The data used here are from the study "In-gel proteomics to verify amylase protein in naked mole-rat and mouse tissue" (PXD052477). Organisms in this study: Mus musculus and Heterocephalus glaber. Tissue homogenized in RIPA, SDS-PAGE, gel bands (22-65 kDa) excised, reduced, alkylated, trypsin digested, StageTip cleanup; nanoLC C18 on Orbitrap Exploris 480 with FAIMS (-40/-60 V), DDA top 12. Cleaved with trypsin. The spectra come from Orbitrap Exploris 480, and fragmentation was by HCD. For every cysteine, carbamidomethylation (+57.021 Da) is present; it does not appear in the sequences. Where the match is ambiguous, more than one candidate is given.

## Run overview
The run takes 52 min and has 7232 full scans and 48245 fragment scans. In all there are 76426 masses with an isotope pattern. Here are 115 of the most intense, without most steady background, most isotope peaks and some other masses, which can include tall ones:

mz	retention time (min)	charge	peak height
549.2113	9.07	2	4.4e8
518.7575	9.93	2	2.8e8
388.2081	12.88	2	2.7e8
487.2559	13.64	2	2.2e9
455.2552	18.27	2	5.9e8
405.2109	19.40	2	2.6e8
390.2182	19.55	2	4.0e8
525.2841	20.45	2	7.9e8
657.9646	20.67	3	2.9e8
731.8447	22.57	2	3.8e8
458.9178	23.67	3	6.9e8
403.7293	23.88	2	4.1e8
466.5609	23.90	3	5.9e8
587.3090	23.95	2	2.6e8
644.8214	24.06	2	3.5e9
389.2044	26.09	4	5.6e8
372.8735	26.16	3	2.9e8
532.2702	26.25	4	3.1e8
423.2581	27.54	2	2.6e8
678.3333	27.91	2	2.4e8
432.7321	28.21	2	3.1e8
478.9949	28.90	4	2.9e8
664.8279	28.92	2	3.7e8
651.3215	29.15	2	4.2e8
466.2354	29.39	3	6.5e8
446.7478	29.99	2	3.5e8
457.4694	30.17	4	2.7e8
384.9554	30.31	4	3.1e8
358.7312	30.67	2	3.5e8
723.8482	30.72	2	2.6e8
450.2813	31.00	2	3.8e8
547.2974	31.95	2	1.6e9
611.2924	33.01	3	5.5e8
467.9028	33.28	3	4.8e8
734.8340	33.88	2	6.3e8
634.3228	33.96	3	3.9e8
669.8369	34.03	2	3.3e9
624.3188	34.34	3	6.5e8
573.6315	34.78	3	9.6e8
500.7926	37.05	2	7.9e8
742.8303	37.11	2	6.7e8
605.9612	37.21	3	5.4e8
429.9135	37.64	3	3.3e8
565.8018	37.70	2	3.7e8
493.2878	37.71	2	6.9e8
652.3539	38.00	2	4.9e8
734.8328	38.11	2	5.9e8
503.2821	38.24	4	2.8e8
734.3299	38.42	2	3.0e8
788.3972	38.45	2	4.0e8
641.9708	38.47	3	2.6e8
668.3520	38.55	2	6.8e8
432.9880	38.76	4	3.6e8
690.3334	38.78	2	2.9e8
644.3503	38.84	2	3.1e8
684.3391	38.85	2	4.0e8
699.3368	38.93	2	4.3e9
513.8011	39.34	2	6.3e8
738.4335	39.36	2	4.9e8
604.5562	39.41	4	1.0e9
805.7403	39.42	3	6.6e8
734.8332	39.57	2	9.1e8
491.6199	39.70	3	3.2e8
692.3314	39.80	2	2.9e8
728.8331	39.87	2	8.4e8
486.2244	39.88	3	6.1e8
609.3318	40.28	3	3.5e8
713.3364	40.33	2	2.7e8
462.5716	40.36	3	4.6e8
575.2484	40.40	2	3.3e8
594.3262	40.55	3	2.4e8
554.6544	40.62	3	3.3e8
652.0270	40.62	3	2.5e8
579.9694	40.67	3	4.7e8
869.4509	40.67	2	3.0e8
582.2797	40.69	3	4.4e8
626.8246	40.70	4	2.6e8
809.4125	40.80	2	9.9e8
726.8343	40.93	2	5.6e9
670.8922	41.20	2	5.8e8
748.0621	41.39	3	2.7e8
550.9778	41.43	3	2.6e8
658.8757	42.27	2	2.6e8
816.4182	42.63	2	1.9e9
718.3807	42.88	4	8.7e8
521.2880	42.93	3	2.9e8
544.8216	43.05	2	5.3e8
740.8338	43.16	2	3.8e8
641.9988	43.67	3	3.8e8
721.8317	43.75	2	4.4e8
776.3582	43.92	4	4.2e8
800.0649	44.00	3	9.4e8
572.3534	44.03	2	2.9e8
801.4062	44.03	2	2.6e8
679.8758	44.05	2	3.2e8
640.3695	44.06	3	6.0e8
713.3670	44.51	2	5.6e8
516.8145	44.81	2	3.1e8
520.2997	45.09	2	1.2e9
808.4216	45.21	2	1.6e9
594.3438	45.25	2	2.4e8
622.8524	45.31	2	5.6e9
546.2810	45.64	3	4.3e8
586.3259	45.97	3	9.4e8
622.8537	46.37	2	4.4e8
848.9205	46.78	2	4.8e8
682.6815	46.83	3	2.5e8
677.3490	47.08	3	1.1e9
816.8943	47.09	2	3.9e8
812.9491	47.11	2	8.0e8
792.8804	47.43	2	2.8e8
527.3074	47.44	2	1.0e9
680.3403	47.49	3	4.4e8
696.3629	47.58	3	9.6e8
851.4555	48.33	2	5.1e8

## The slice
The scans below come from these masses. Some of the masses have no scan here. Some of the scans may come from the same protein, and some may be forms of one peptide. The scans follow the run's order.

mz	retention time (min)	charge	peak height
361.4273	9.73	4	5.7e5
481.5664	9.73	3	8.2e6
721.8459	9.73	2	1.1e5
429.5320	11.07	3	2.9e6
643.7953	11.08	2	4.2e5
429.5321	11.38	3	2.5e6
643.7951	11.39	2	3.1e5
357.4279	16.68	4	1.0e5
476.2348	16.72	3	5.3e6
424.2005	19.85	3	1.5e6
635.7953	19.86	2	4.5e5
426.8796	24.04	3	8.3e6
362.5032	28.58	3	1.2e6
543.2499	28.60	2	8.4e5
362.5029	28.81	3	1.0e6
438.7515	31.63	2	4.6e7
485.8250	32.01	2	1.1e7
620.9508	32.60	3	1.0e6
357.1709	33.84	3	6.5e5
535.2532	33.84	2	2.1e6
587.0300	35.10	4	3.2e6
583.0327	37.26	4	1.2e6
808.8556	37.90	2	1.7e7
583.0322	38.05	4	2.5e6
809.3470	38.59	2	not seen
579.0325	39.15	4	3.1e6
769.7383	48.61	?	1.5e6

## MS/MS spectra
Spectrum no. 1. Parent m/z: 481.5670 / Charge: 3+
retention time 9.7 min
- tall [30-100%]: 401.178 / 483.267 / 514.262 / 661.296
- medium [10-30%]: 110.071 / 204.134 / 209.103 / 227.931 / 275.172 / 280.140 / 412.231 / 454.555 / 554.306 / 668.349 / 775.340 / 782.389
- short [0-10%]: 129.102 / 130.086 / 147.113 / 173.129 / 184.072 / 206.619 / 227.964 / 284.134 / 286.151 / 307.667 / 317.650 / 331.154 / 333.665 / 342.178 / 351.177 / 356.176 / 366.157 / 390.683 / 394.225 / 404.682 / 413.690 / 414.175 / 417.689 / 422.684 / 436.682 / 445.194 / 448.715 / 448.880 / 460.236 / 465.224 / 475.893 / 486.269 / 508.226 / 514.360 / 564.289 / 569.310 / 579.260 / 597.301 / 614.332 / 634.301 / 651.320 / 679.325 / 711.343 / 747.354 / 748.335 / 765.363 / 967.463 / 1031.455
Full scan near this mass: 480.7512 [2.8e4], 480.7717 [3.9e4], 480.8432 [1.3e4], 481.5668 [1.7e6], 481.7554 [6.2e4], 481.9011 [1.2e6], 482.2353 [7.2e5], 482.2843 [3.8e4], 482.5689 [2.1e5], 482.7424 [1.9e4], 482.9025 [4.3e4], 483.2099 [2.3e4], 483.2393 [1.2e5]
Peaks accounted for: 110.07 = imm. H, 129.10 = y1-H2O, 130.09 = y1-NH3, 147.11 = y1, 204.13 = y2, 206.62 = y4²⁺, 209.10 = int(AH), 275.17 = y3, 280.14 = int(AAH), 286.15 = b2, 331.15 = b5²⁺, 351.18 = int(AAHA), 401.18 = b3, 412.23 = y4, 436.68 = b7-NH3²⁺, 445.19 = b7²⁺, 460.24 = prec-CH4SO³⁺, 475.89 = prec-NH3³⁺, 483.27 = y5, 486.27 = a4, 514.26 = b4, 554.31 = y6, 597.30 = b5-CH4SO, 651.32 = y7-NH3, 661.30 = b5, 668.35 = y7, 711.34 = b6-CH4SO, 765.36 = y8-NH3, 775.34 = b6, 782.39 = y8, 967.46 = b9-CH4SO, 1031.46 = b9
Suggested sequence: REDLM(ox)NNAAHAGK
Estimated confidence: high

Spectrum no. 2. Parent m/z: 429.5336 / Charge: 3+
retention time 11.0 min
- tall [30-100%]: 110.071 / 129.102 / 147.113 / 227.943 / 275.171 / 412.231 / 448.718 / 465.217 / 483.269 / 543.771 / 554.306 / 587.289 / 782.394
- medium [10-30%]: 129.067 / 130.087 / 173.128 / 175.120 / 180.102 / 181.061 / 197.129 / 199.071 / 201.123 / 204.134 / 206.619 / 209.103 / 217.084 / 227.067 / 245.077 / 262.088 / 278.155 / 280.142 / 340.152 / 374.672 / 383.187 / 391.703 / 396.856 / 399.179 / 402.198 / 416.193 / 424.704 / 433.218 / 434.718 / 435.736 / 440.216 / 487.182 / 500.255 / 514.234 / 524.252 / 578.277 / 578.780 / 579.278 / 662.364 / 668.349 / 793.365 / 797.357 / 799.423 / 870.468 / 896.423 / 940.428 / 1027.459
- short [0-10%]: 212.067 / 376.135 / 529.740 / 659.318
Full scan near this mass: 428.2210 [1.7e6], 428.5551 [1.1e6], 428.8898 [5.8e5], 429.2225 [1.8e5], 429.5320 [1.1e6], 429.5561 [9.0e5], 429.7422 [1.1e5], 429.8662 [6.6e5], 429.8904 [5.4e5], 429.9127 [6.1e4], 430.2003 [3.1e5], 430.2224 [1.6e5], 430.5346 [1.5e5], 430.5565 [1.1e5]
Compared with scan 1, the neutral mass is about 156.10 Da lighter. The peaks in common include that scan's y2, y3, y4, y4²⁺, y5, y6, y7 and y8. Shifted by that mass: scan 1's b3 to 245.08 (b2 here).
Peaks accounted for: 110.07 = imm. H, 129.10 = y1-H2O, 130.09 = y1-NH3, 147.11 = y1, 204.13 = y2, 206.62 = y4²⁺, 217.08 = a2, 227.07 = b2-H2O, 245.08 = b2, 275.17 = y3, 280.14 = int(AAH), 340.15 = b3-H2O, 383.19 = y8-NH3²⁺, 391.70 = y8²⁺, 412.23 = y4, 433.22 = y9-CH4SO²⁺, 465.22 = y9²⁺, 483.27 = y5, 487.18 = b4-H2O, 554.31 = y6, 579.28 = y11²⁺, 668.35 = y7, 782.39 = y8
Suggested sequence: EDLM(ox)NNAAHAGK
Estimated confidence: high

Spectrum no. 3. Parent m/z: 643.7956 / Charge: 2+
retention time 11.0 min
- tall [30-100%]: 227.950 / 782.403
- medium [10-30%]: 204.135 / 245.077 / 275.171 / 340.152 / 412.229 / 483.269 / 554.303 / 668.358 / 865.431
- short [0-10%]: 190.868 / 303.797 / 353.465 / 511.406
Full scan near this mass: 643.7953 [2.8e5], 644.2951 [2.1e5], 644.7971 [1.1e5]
Same neutral mass as scan 2, at another charge and at about the same time. Recurring here: scan 2's b2, y2, y3, y4, y5, y6, y7 and y8.
Peaks accounted for: 204.14 = y2, 245.08 = b2, 275.17 = y3, 340.15 = b3-H2O, 412.23 = y4, 483.27 = y5, 554.30 = y6, 668.36 = y7, 782.40 = y8, 865.43 = y9-CH4SO
Suggested sequence: EDLM(ox)NNAAHAGK
Estimated confidence: high

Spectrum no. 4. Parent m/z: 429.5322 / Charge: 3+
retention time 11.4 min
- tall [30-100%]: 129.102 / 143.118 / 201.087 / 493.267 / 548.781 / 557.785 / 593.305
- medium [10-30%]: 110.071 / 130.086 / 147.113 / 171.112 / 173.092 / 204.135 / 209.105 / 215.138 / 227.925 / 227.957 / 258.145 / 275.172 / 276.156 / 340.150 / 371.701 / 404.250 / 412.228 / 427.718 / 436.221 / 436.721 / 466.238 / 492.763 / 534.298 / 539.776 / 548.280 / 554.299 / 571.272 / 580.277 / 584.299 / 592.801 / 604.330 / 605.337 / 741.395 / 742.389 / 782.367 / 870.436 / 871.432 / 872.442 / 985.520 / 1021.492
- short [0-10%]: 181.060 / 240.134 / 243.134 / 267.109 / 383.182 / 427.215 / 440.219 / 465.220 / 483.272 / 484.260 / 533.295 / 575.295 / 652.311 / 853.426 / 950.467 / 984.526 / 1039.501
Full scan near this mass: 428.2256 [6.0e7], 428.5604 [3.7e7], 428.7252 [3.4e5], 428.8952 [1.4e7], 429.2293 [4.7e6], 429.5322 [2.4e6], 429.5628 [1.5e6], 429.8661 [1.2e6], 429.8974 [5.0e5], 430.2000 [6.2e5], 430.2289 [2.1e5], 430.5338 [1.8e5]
The same neutral mass as scan 3, at another charge and at about the same time. The peaks in common include scan 3's y2, y3, y4, y5 and y6.
Peaks accounted for: 110.07 = imm. H, 129.10 = y1-H2O, 130.09 = y1-NH3, 147.11 = y1, 204.14 = y2, 258.15 = y3-NH3, 275.17 = y3, 340.15 = b3-H2O, 383.18 = y8-NH3²⁺, 412.23 = y4, 465.22 = y9²⁺, 466.24 = y5-NH3, 483.27 = y5, 554.30 = y6
Suggested sequence: EDLM(ox)NNAAHAGK
Estimated confidence: high
Likely also present: VAEIEHAEKEK (3+, m/z 428.23): 171.11 = b2, 276.16 = y2, 404.25 = y3, 533.30 = y4, 604.33 = y5, 741.40 = y6, 870.44 = y7

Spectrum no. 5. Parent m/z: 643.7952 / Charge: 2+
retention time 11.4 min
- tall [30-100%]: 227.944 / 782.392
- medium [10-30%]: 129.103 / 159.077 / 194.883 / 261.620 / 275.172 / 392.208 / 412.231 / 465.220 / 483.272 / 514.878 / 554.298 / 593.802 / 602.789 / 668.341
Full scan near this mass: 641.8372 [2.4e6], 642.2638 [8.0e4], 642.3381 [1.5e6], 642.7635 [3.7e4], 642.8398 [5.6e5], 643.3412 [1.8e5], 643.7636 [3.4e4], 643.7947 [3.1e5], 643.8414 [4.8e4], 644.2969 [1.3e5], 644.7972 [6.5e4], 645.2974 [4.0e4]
The same precursor as scan 3 and at about the same time. Shared peaks include that scan's y3, y4, y5, y6 and y8.
Peaks accounted for: 129.10 = y1-H2O, 275.17 = y3, 412.23 = y4, 465.22 = y9²⁺, 483.27 = y5, 554.30 = y6, 668.34 = y7, 782.39 = y8
Suggested sequence: EDLM(ox)NNAAHAGK
Estimated confidence: high

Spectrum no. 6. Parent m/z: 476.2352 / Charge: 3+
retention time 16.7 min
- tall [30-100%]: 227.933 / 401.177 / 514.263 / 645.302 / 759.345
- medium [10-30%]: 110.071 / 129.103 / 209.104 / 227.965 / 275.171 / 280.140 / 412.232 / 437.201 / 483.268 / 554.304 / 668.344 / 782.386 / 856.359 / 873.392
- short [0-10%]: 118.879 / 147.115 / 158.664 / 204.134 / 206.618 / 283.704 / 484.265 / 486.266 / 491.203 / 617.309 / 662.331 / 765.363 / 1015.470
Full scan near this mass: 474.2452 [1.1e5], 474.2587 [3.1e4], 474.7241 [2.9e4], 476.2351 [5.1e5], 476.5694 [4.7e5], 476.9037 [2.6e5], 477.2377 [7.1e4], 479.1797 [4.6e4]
Compared with scan 1, this peptide measures about 16.00 Da lighter. Recurring here: that scan's y2, y3, y4, y4²⁺, y5, y6, y7 and y8. Moved by the same mass, divided by the ion's charge: scan 1's b5 to 645.30, b6 to 759.35, b7²⁺ to 437.20, b9 to 1015.47.
Peaks accounted for: 110.07 = imm. H, 129.10 = y1-H2O, 147.12 = y1, 204.13 = y2, 206.62 = y4²⁺, 209.10 = int(AH), 275.17 = y3, 280.14 = int(AAH), 401.18 = b3, 412.23 = y4, 437.20 = b7²⁺, 483.27 = y5, 486.27 = a4, 514.26 = b4, 554.30 = y6, 617.31 = a5, 645.30 = b5, 668.34 = y7, 759.35 = b6, 765.36 = y8-NH3, 782.39 = y8, 856.36 = b7-NH3, 873.39 = b7, 1015.47 = b9
Suggested sequence: REDLMNNAAHAGK
Estimated confidence: high

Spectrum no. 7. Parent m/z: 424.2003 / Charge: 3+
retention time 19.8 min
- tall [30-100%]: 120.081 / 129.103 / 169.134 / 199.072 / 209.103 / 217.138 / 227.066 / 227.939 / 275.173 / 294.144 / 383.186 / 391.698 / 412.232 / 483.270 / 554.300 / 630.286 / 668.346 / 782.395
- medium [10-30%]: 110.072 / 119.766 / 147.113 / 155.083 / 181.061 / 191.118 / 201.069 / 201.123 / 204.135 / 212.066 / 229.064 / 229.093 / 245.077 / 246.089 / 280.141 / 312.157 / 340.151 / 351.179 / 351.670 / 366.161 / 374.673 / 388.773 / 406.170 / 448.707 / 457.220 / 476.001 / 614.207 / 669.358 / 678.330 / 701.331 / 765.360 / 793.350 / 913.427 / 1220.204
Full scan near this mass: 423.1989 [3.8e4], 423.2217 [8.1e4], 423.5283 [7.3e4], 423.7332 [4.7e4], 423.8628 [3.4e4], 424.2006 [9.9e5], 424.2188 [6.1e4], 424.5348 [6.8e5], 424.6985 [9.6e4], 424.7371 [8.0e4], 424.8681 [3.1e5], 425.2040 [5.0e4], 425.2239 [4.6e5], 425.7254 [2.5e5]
Against scan 4, this peptide measures about 16.00 Da lighter. The peaks in common include that scan's y1, y2, y3, y4, y5 and y6. Moved by the same mass, divided by the ion's charge: scan 4's y9²⁺ to 457.22.
Peaks accounted for: 110.07 = imm. H, 129.10 = y1-H2O, 147.11 = y1, 204.14 = y2, 209.10 = int(AH), 227.07 = b2-H2O, 229.09 = int(NN), 245.08 = b2, 246.09 = int(MN), 275.17 = y3, 280.14 = int(AAH), 340.15 = b3-H2O, 351.18 = int(AAHA), 383.19 = y8-NH3²⁺, 391.70 = y8²⁺, 412.23 = y4, 448.71 = y9-NH3²⁺, 457.22 = y9²⁺, 483.27 = y5, 554.30 = y6, 668.35 = y7, 765.36 = y8-NH3, 782.40 = y8, 913.43 = y9
Suggested sequence: EDLMNNAAHAGK
Estimated confidence: high

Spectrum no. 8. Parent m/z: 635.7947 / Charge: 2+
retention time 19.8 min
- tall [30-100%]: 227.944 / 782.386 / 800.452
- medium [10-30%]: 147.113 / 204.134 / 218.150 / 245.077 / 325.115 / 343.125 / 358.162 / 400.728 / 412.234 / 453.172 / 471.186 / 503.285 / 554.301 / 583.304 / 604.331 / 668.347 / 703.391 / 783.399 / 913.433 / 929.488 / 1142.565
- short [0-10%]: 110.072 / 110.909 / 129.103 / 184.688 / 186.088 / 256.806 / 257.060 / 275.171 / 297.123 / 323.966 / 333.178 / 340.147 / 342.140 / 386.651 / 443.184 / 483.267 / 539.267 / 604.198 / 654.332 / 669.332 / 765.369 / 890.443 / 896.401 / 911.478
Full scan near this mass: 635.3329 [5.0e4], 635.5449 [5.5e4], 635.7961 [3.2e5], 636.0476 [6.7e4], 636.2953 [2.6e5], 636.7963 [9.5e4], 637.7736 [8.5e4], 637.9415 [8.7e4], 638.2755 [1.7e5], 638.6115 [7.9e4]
Same neutral mass as scan 7, at another charge and at about the same time. Shared peaks include that scan's y2, y3, y4, y5, y6, y7, y8 and y9.
Peaks accounted for: 110.07 = imm. H, 129.10 = y1-H2O, 147.11 = y1, 204.13 = y2, 245.08 = b2, 275.17 = y3, 340.15 = b3-H2O, 358.16 = b3, 412.23 = y4, 471.19 = b4-H2O, 483.27 = y5, 554.30 = y6, 668.35 = y7, 765.37 = y8-NH3, 782.39 = y8, 896.40 = y9-NH3, 913.43 = y9
Suggested sequence: EDLMNNAAHAGK
Estimated confidence: high

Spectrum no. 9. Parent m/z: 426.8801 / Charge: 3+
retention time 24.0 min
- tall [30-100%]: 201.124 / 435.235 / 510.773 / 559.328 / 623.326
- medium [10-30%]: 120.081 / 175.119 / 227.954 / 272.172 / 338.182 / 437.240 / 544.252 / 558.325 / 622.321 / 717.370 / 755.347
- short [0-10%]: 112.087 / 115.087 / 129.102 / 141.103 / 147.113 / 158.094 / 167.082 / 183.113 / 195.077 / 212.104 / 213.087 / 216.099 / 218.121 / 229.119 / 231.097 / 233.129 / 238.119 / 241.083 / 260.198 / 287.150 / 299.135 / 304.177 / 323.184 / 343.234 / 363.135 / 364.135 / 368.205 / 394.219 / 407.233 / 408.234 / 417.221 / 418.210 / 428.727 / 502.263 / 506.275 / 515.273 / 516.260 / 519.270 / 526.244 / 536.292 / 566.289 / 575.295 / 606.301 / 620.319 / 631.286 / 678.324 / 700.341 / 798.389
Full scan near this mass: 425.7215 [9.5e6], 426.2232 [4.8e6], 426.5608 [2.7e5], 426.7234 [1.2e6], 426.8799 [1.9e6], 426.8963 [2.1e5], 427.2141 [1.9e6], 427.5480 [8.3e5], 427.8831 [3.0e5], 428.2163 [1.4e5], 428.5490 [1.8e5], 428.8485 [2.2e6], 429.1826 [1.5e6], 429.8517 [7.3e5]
Peaks accounted for: 112.09 = imm. R-NH3, 120.08 = imm. F, 158.09 = y1-NH3, 175.12 = y1, 212.10 = int(PN), 218.12 = y3²⁺, 231.10 = a2, 241.08 = b2-H2O, 304.18 = int(FR), 338.18 = y2, 368.21 = int(RPN), 418.21 = y3-NH3, 428.73 = y7-NH3²⁺, 435.24 = y3, 437.24 = y7²⁺, 502.26 = y8-NH3²⁺, 506.28 = y4, 510.77 = y8²⁺, 515.27 = int(FRPN), 544.25 = b4-H2O, 566.29 = y9-H2O²⁺, 575.30 = y9²⁺, 620.32 = y5, 700.34 = y6-NH3, 717.37 = y6, 755.35 = b6-H2O
Suggested sequence: EEFRPNAPYR
Estimated confidence: high

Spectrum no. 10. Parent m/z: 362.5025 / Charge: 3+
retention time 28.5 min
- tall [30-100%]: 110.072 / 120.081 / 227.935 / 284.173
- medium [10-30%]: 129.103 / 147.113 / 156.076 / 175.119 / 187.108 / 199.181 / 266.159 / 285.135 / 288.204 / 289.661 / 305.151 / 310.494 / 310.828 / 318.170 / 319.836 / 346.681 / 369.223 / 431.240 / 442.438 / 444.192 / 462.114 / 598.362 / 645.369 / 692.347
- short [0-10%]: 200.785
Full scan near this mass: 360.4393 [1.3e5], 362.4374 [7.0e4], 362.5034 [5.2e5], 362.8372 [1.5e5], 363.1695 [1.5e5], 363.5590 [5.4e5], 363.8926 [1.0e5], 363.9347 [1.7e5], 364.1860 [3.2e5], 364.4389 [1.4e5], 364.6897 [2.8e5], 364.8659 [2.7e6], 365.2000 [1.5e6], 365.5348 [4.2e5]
Peaks accounted for: 110.07 = imm. H, 120.08 = imm. F, 129.10 = y1-H2O, 147.11 = y1, 284.17 = y2, 289.66 = y4²⁺, 318.17 = y5²⁺, 346.68 = y6²⁺, 431.24 = y3, 444.19 = b5-CH4SO
Suggested sequence: M(ox)M(ox)VGGFFHK
Estimated confidence: high

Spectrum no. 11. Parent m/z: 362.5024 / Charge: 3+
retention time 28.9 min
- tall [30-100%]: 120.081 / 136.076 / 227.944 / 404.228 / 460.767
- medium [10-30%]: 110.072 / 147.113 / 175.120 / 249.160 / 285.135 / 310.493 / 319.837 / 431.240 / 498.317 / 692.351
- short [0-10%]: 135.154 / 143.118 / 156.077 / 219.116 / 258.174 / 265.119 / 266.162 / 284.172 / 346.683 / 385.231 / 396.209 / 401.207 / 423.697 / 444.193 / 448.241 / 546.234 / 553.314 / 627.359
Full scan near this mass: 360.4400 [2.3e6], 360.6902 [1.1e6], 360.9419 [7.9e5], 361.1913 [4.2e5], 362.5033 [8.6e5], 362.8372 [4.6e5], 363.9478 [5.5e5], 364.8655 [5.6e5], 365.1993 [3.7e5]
Same precursor as scan 10 and at about the same time. Shared peaks include that scan's y1, y2, y3 and y6²⁺.
Peaks accounted for: 110.07 = imm. H, 120.08 = imm. F, 147.11 = y1, 266.16 = y2-H2O, 284.17 = y2, 346.68 = y6²⁺, 396.21 = y7²⁺, 431.24 = y3, 444.19 = b5-CH4SO, 692.35 = y6
Suggested sequence: M(ox)M(ox)VGGFFHK
Estimated confidence: high

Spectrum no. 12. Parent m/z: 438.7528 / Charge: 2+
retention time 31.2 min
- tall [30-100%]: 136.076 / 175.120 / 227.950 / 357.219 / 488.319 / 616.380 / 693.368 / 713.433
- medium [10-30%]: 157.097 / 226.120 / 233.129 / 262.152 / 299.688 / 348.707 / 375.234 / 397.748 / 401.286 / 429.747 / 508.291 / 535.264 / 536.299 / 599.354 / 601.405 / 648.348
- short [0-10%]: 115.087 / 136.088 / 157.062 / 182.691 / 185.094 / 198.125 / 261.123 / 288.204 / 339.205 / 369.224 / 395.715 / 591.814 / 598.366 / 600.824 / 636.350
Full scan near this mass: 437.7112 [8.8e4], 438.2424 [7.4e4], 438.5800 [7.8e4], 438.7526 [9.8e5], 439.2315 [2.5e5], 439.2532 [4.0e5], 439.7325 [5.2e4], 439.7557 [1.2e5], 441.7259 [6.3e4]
Peaks accounted for: 136.08 = imm. Y, 175.12 = y1, 198.13 = int(PQ-CO), 226.12 = int(PQ), 233.13 = a2, 261.12 = b2, 262.15 = y2, 299.69 = y5-H2O²⁺, 339.21 = int(PQL), 348.71 = y6-NH3²⁺, 357.22 = y6²⁺, 375.23 = y3, 429.75 = prec-H2O²⁺, 488.32 = y4, 598.37 = y5-H2O, 599.35 = y5-NH3, 616.38 = y5, 713.43 = y6
Suggested sequence: YPQLISR
Estimated confidence: high

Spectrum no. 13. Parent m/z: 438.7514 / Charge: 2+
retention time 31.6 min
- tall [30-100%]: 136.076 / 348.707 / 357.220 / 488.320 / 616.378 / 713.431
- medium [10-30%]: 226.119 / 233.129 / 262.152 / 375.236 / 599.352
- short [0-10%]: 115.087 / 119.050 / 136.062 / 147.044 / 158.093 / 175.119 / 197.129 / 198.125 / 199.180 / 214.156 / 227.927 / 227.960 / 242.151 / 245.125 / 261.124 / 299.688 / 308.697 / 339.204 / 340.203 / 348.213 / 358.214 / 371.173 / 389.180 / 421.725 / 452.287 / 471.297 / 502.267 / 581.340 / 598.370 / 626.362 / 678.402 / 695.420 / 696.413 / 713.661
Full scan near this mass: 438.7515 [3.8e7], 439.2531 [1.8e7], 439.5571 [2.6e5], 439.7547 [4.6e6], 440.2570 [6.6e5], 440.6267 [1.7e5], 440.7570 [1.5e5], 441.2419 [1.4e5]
The same precursor as scan 12 and at about the same time. The peaks in common include that scan's b2, y1, y2, y3, y4, y5, y6 and y6²⁺.
Peaks accounted for: 136.08 = imm. Y, 158.09 = y1-NH3, 175.12 = y1, 198.13 = int(PQ-CO), 214.16 = int(QL-CO), 226.12 = int(PQ), 233.13 = a2, 242.15 = int(QL), 245.13 = y2-NH3, 261.12 = b2, 262.15 = y2, 299.69 = y5-H2O²⁺, 339.20 = int(PQL), 348.21 = y6-H2O²⁺, 348.71 = y6-NH3²⁺, 357.22 = y6²⁺, 371.17 = b3-H2O, 375.24 = y3, 389.18 = b3, 452.29 = int(PQLI), 471.30 = y4-NH3, 488.32 = y4, 502.27 = b4, 598.37 = y5-H2O, 599.35 = y5-NH3, 616.38 = y5, 695.42 = y6-H2O, 713.43 = y6
Suggested sequence: YPQLISR
Estimated confidence: high

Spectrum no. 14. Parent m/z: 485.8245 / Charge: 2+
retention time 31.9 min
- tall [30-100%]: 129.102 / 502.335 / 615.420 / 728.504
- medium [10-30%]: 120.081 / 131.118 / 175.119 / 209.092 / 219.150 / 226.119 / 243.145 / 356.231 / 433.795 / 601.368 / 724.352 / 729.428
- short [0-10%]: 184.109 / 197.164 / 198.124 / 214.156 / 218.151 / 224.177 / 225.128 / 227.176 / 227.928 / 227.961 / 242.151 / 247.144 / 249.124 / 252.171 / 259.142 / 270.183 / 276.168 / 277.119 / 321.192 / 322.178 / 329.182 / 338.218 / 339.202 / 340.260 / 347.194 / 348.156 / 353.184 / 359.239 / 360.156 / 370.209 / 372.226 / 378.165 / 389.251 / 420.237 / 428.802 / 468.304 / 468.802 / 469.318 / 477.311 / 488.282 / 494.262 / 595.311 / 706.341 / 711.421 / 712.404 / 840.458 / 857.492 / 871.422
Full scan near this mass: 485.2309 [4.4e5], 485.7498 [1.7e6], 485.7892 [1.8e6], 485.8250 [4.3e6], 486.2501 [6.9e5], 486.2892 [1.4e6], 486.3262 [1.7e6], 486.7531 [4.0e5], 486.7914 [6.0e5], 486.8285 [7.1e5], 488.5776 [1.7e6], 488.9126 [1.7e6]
Peaks accounted for: 175.12 = y1, 226.12 = b2-NH3, 227.18 = int(LI), 243.15 = b2, 259.14 = y2-NH3, 276.17 = y2, 338.22 = b3-H2O, 339.20 = b3-NH3, 340.26 = int(LIL), 356.23 = b3, 372.23 = y3-NH3, 389.25 = y3, 428.80 = y7²⁺, 469.32 = b4, 477.31 = prec-NH3²⁺, 502.34 = y4, 615.42 = y5, 728.50 = y6
Suggested sequence: NKLILITR
Estimated confidence: high
Likely also present: VFETFEAK (2+, m/z 485.75): 218.15 = y2, 247.14 = b2, 347.19 = y3, 494.26 = y4, 595.31 = y5, 724.35 = y6, 871.42 = y7

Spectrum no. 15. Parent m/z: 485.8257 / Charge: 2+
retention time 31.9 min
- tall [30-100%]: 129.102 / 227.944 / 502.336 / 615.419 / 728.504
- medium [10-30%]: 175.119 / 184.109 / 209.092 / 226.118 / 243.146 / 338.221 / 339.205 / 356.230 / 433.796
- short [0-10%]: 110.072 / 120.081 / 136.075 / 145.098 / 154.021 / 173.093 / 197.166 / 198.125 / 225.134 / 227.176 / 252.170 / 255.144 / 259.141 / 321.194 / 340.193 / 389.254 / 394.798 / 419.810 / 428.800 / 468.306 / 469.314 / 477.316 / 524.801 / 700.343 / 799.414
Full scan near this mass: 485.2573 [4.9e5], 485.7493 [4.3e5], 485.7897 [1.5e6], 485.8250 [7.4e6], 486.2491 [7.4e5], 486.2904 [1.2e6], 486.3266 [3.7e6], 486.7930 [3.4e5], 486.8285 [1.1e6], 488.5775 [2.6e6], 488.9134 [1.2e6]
Same precursor as scan 14 and at about the same time. Shared peaks include scan 14's b3, b4, y1, y3, y4, y5, y6 and y7²⁺.
Peaks accounted for: 175.12 = y1, 225.13 = b2-H2O, 226.12 = b2-NH3, 227.18 = int(LI), 243.15 = b2, 259.14 = y2-NH3, 338.22 = b3-H2O, 339.21 = b3-NH3, 356.23 = b3, 389.25 = y3, 428.80 = y7²⁺, 469.31 = b4, 477.32 = prec-NH3²⁺, 502.34 = y4, 615.42 = y5, 728.50 = y6
Suggested sequence: NKLILITR
Estimated confidence: high

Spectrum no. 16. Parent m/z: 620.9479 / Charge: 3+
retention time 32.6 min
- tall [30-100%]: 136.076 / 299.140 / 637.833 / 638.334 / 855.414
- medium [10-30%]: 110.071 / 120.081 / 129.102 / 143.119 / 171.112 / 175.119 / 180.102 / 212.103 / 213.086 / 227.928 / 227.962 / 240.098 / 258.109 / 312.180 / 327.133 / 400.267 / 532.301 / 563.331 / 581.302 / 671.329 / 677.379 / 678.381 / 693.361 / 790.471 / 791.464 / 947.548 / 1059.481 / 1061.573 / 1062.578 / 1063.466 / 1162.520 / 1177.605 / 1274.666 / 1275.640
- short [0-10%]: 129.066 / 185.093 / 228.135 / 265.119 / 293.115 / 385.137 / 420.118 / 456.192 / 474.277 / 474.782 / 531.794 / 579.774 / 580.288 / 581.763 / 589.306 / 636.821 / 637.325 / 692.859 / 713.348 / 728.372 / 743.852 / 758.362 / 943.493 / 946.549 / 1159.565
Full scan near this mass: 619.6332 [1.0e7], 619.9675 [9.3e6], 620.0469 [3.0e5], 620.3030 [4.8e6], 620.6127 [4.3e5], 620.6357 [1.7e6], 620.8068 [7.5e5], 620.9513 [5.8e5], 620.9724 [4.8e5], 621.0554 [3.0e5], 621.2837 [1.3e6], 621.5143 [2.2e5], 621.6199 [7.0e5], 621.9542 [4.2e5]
Peaks accounted for: 120.08 = imm. F, 129.10 = y1-H2O, 580.29 = y10²⁺, 943.49 = y8, 1159.57 = y10
Suggested sequence: GTFCSFDTPNDSIRNK as its M+2 isotope
Estimated confidence: very low

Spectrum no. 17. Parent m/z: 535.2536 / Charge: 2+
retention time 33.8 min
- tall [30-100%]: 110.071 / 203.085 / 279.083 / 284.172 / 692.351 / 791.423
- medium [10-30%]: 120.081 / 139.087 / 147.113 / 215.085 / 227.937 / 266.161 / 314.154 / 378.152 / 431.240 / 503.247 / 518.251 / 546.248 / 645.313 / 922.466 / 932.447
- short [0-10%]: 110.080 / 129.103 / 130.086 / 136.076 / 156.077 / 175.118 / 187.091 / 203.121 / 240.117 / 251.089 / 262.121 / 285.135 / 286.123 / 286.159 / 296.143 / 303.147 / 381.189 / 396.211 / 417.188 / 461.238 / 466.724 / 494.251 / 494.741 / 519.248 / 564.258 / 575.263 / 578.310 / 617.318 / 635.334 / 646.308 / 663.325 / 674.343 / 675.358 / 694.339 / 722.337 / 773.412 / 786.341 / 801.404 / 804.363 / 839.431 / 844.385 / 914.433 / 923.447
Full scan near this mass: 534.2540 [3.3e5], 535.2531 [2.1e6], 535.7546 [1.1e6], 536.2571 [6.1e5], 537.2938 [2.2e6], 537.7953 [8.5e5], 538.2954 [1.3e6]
Against scan 11, this peptide measures about 15.99 Da lighter. Shared peaks include that scan's y1, y2, y3, y6 and y7²⁺.
Peaks accounted for: 110.07 = imm. H, 120.08 = imm. F, 129.10 = y1-H2O, 130.09 = y1-NH3, 147.11 = y1, 215.09 = b2-CH4SO, 251.09 = a2, 262.12 = int(GGF), 266.16 = y2-H2O, 279.08 = b2, 284.17 = y2, 285.14 = int(FH), 314.15 = b3-CH4SO, 378.15 = b3, 396.21 = y7²⁺, 431.24 = y3, 575.26 = b6-CH4SO, 578.31 = y4, 635.33 = y5, 692.35 = y6, 722.34 = b7-CH4SO, 786.34 = b7, 791.42 = y7, 922.47 = y8
Suggested sequence: M(ox)MVGGFFHK
Estimated confidence: fairly high
Other candidates: MM(ox)VGGFFHK [very low]
Localization is not certain.

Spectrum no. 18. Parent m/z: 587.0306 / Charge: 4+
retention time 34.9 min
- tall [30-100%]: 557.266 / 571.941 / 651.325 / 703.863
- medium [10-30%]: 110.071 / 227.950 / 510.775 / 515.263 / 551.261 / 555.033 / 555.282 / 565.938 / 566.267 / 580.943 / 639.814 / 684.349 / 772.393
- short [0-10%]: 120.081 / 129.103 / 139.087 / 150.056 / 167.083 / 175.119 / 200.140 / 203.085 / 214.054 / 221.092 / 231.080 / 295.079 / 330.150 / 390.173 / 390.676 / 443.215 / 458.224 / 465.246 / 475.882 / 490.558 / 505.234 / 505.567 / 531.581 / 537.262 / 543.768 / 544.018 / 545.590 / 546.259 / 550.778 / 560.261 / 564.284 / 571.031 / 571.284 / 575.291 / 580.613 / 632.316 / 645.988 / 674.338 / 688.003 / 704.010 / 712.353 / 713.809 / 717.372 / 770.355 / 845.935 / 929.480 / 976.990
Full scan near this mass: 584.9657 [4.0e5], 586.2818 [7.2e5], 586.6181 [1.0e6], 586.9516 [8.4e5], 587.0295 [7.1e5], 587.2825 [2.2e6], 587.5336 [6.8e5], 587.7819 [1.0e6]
Against scan 9, this peptide measures about 1066.47 Da heavier. Recurring here: that scan's y1, y6, y8²⁺ and y9²⁺.
Peaks accounted for: 110.07 = imm. H, 120.08 = imm. F, 175.12 = y1, 231.08 = b2-CH4SO, 295.08 = b2, 330.15 = b3-CH4SO, 510.78 = y8²⁺, 515.26 = y12³⁺, 564.28 = y13³⁺, 571.03 = prec-CH4SO⁴⁺, 571.28 = prec-CH4SO⁴⁺+i, 575.29 = y9²⁺, 632.32 = y15³⁺, 639.81 = y10²⁺, 651.33 = y16³⁺, 684.35 = y17³⁺, 703.86 = y11²⁺, 717.37 = y6, 772.39 = y12²⁺, 845.94 = y13²⁺
Suggested sequence: M(ox)M(ox)VGGFFHKEEFRPNAPYR
Estimated confidence: high

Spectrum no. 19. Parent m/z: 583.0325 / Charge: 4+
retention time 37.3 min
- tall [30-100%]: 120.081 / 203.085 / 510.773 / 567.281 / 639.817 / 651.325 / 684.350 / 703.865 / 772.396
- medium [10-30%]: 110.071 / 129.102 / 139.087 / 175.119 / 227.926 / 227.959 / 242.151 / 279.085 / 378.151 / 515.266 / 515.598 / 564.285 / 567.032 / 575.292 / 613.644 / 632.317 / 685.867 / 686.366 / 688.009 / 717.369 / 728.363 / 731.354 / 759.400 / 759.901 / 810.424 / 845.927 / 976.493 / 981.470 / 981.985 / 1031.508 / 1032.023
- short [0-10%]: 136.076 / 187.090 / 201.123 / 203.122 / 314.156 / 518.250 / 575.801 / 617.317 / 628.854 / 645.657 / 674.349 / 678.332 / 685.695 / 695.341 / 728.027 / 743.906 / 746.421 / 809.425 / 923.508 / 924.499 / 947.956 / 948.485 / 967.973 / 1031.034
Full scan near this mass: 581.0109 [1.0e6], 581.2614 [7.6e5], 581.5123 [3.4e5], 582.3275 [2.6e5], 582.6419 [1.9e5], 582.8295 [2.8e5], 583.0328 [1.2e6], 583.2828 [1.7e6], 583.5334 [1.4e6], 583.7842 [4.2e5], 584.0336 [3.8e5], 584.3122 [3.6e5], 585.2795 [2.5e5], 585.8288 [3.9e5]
Compared with scan 18, the neutral mass is about 15.99 Da lighter. Recurring here: that scan's y11²⁺, y12²⁺, y12³⁺, y13²⁺, y13³⁺, y15³⁺, y16³⁺ and y17³⁺. Moved by the same mass: scan 18's b2 to 279.09.
Peaks accounted for: 110.07 = imm. H, 120.08 = imm. F, 136.08 = imm. Y, 175.12 = y1, 279.09 = b2, 314.16 = b3-CH4SO, 378.15 = b3, 510.77 = y8²⁺, 515.27 = y12³⁺, 515.60 = y12³⁺+i, 564.29 = y13³⁺, 567.03 = prec-CH4SO⁴⁺, 567.28 = prec-CH4SO⁴⁺+i, 575.29 = y9²⁺, 632.32 = y15³⁺, 639.82 = y10²⁺, 651.33 = y16³⁺, 684.35 = y17³⁺, 703.87 = y11²⁺, 717.37 = y6, 728.03 = y18³⁺, 728.36 = y18³⁺+i, 772.40 = y12²⁺, 845.93 = y13²⁺, 967.97 = y16-NH3²⁺, 976.49 = y16²⁺
Suggested sequence: M(ox)MVGGFFHKEEFRPNAPYR
Estimated confidence: medium
Other candidates: MM(ox)VGGFFHKEEFRPNAPYR [very low]
Localization is not certain.

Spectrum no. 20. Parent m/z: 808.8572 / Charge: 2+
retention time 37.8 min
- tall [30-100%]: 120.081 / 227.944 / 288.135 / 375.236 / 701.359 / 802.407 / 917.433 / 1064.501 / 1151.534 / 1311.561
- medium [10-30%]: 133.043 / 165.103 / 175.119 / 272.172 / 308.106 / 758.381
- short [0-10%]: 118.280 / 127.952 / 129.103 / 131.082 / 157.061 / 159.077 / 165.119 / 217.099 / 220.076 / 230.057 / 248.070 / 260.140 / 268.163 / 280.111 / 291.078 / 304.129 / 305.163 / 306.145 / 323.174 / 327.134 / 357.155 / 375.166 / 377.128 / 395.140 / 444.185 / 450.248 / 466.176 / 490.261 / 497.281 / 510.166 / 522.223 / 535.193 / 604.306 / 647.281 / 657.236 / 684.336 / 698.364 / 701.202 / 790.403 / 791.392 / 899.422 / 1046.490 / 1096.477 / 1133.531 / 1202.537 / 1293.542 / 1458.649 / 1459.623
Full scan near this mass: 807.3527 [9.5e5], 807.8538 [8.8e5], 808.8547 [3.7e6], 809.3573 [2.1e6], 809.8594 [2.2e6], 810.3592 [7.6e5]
Peaks accounted for: 120.08 = imm. F, 131.08 = a2, 133.04 = imm. C(cam), 159.08 = b2, 175.12 = y1, 220.08 = int(CS-CO), 230.06 = int(CS-H2O), 248.07 = int(CS), 280.11 = int(FC-CO), 288.14 = b3-H2O, 306.15 = b3, 308.11 = int(FC), 375.24 = y3, 377.13 = int(FCS-H2O), 395.14 = int(FCS), 466.18 = b4, 490.26 = y4, 510.17 = int(CSFD), 535.19 = b5-H2O, 604.31 = y5, 647.28 = y11-H2O²⁺, 684.34 = y6-NH3, 701.36 = y6, 802.41 = y7, 899.42 = y8-H2O, 917.43 = y8, 1046.49 = y9-H2O, 1064.50 = y9, 1133.53 = y10-H2O, 1151.53 = y10, 1311.56 = y11
Suggested sequence: GTFCSFDTPNDSIR
Estimated confidence: high

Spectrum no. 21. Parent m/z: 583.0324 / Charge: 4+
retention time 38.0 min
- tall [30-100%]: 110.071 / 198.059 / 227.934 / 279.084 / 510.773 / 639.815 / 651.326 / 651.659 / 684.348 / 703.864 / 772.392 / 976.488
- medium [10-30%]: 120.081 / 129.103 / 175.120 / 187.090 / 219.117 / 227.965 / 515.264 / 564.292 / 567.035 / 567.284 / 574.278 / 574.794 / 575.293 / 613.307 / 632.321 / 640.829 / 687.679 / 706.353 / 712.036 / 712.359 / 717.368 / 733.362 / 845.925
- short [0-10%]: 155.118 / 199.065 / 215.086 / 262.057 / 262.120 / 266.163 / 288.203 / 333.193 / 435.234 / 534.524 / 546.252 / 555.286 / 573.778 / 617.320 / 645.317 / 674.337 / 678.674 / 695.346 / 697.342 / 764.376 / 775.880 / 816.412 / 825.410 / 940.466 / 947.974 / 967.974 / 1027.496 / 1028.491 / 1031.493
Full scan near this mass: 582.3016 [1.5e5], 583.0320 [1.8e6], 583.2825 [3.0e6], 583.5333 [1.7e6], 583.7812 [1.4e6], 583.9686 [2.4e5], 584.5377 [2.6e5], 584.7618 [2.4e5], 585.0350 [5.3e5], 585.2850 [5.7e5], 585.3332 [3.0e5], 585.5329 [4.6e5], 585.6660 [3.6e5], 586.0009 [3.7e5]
Compared with scan 18, this peptide measures about 15.99 Da lighter. Recurring here: scan 18's y11²⁺, y12²⁺, y12³⁺, y13²⁺, y13³⁺, y15³⁺, y16³⁺ and y17³⁺. Shifted by that mass: that scan's b2 to 279.08.
Peaks accounted for: 110.07 = imm. H, 120.08 = imm. F, 175.12 = y1, 215.09 = b2-CH4SO, 262.12 = int(GGF), 266.16 = int(HK), 279.08 = b2, 435.23 = y3, 510.77 = y8²⁺, 515.26 = y12³⁺, 564.29 = y13³⁺, 567.04 = prec-CH4SO⁴⁺, 567.28 = prec-CH4SO⁴⁺+i, 575.29 = y9²⁺, 613.31 = y14³⁺, 632.32 = y15³⁺, 639.82 = y10²⁺, 651.33 = y16³⁺, 651.66 = y16³⁺+i, 684.35 = y17³⁺, 695.35 = y11-NH3²⁺, 703.86 = y11²⁺, 717.37 = y6, 733.36 = y18³⁺, 772.39 = y12²⁺, 845.93 = y13²⁺, 947.97 = y15²⁺, 967.97 = y16-NH3²⁺, 976.49 = y16²⁺
Suggested sequence: MM(ox)VGGFFHKEEFRPNAPYR
Estimated confidence: medium
Other candidates: M(ox)MVGGFFHKEEFRPNAPYR [very low]
Localization is not certain.

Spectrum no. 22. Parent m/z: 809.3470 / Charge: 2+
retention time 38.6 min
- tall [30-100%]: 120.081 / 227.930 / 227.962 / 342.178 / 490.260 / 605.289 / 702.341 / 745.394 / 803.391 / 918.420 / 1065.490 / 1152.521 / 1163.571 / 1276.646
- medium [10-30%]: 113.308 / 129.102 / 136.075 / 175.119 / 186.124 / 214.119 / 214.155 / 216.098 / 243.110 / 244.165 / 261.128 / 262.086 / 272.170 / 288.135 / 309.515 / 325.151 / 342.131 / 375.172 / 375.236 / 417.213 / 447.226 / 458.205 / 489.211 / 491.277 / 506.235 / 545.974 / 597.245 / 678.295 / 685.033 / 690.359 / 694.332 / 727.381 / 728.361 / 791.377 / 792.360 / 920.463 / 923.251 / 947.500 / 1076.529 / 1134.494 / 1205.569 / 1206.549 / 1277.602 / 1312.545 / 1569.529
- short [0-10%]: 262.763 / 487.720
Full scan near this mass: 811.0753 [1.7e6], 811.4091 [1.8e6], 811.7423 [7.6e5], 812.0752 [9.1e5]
Compared with scan 20, this peptide measures about 0.98 Da heavier. Shared peaks include scan 20's y1, y3 and y4. Moved by the same mass: that scan's y5 to 605.29, y6 to 702.34, y7 to 803.39, y8 to 918.42, y9 to 1065.49.
Peaks accounted for: 120.08 = imm. F, 175.12 = y1, 288.14 = b3-H2O, 375.24 = y3, 490.26 = y4, 605.29 = y5, 702.34 = y6, 803.39 = y7, 918.42 = y8, 1065.49 = y9, 1134.49 = y10-H2O, 1152.52 = y10, 1312.55 = y11
Suggested sequence: GTFCSFDTPN(deam)DSIR
Estimated confidence: high

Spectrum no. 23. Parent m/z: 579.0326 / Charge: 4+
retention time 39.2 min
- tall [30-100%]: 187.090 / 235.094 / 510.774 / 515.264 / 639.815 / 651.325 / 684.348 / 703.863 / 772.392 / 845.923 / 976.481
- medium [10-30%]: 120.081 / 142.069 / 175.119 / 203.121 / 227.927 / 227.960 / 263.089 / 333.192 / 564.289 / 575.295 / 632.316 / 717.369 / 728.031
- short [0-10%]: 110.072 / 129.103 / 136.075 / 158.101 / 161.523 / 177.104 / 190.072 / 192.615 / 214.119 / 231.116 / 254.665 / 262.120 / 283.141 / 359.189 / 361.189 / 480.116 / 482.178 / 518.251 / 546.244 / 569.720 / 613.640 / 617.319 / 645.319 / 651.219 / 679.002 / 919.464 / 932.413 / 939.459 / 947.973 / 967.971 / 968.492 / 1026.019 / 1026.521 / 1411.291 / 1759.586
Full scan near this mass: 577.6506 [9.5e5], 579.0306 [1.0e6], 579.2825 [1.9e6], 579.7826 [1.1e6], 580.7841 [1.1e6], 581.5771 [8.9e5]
Relative to scan 18, this peptide measures about 31.99 Da lighter. Shared peaks include that scan's y11²⁺, y12²⁺, y12³⁺, y13²⁺, y13³⁺, y15³⁺, y16³⁺ and y17³⁺. Shifted by that mass: that scan's b2 to 263.09.
Peaks accounted for: 110.07 = imm. H, 120.08 = imm. F, 136.08 = imm. Y, 175.12 = y1, 203.12 = int(MV-CO), 214.12 = int(VGG), 231.12 = int(MV), 235.09 = a2, 262.12 = int(GGF), 263.09 = b2, 283.14 = int(PNA), 359.19 = y6²⁺, 361.19 = int(VGGF), 510.77 = y8²⁺, 515.26 = y12³⁺, 518.25 = b9²⁺, 564.29 = y13³⁺, 575.30 = y9²⁺, 632.32 = y15³⁺, 639.82 = y10²⁺, 651.33 = y16³⁺, 684.35 = y17³⁺, 703.86 = y11²⁺, 717.37 = y6, 728.03 = y18³⁺, 772.39 = y12²⁺, 845.92 = y13²⁺, 919.46 = y14²⁺, 939.46 = y15-NH3²⁺, 947.97 = y15²⁺, 967.97 = y16-NH3²⁺, 976.48 = y16²⁺, 1026.02 = y17²⁺, 1026.52 = y17²⁺+i
Suggested sequence: MMVGGFFHKEEFRPNAPYR
Estimated confidence: high

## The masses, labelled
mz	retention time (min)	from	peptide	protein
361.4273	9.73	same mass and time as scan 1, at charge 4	REDLM(ox)NNAAHAGK	Abat
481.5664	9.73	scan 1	REDLM(ox)NNAAHAGK	Abat
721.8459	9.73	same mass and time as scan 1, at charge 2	REDLM(ox)NNAAHAGK	Abat
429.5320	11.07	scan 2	EDLM(ox)NNAAHAGK	Abat
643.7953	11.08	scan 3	EDLM(ox)NNAAHAGK	Abat
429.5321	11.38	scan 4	EDLM(ox)NNAAHAGK	Abat
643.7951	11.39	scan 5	EDLM(ox)NNAAHAGK	Abat
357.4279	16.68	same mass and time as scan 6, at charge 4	REDLMNNAAHAGK	Abat
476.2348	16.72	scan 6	REDLMNNAAHAGK	Abat
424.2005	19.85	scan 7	EDLMNNAAHAGK	Abat
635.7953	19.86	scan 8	EDLMNNAAHAGK	Abat
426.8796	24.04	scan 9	EEFRPNAPYR	Abat
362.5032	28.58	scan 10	M(ox)M(ox)VGGFFHK	Abat
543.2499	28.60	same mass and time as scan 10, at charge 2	M(ox)M(ox)VGGFFHK	Abat
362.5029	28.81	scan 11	M(ox)M(ox)VGGFFHK	Abat
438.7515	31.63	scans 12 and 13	YPQLISR	Abat
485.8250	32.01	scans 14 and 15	NKLILITR	Abat
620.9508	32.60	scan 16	GTFCSFDTPNDSIRNK as its M+2 isotope (only a guess)	Abat, if the peptide is right
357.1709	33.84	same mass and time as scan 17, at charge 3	M(ox)MVGGFFHK (site uncertain)	Abat
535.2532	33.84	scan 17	M(ox)MVGGFFHK (site uncertain)	Abat
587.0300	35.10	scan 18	M(ox)M(ox)VGGFFHKEEFRPNAPYR	Abat
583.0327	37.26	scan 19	M(ox)MVGGFFHKEEFRPNAPYR (site uncertain)	Abat
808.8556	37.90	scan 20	GTFCSFDTPNDSIR	Abat
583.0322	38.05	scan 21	MM(ox)VGGFFHKEEFRPNAPYR (site uncertain)	Abat
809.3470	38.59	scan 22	GTFCSFDTPN(deam)DSIR	Abat
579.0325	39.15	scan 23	MMVGGFFHKEEFRPNAPYR	Abat
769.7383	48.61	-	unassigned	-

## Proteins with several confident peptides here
- Scans 1, 2, 3, 4, 5, 6, 7, 8, 9, 10, 11, 12, 13, 14, 15, 17, 18, 19, 20, 21, 22 and 23: 8 peptides of 4-aminobutyrate aminotransferase, mitochondrial (Abat, A0AAX6Q3Y9, Heterocephalus glaber). These scans cover residues 359-377, 401-413, 426-432 and 437-458 of its 500 residues. Scan 16 may belong here too.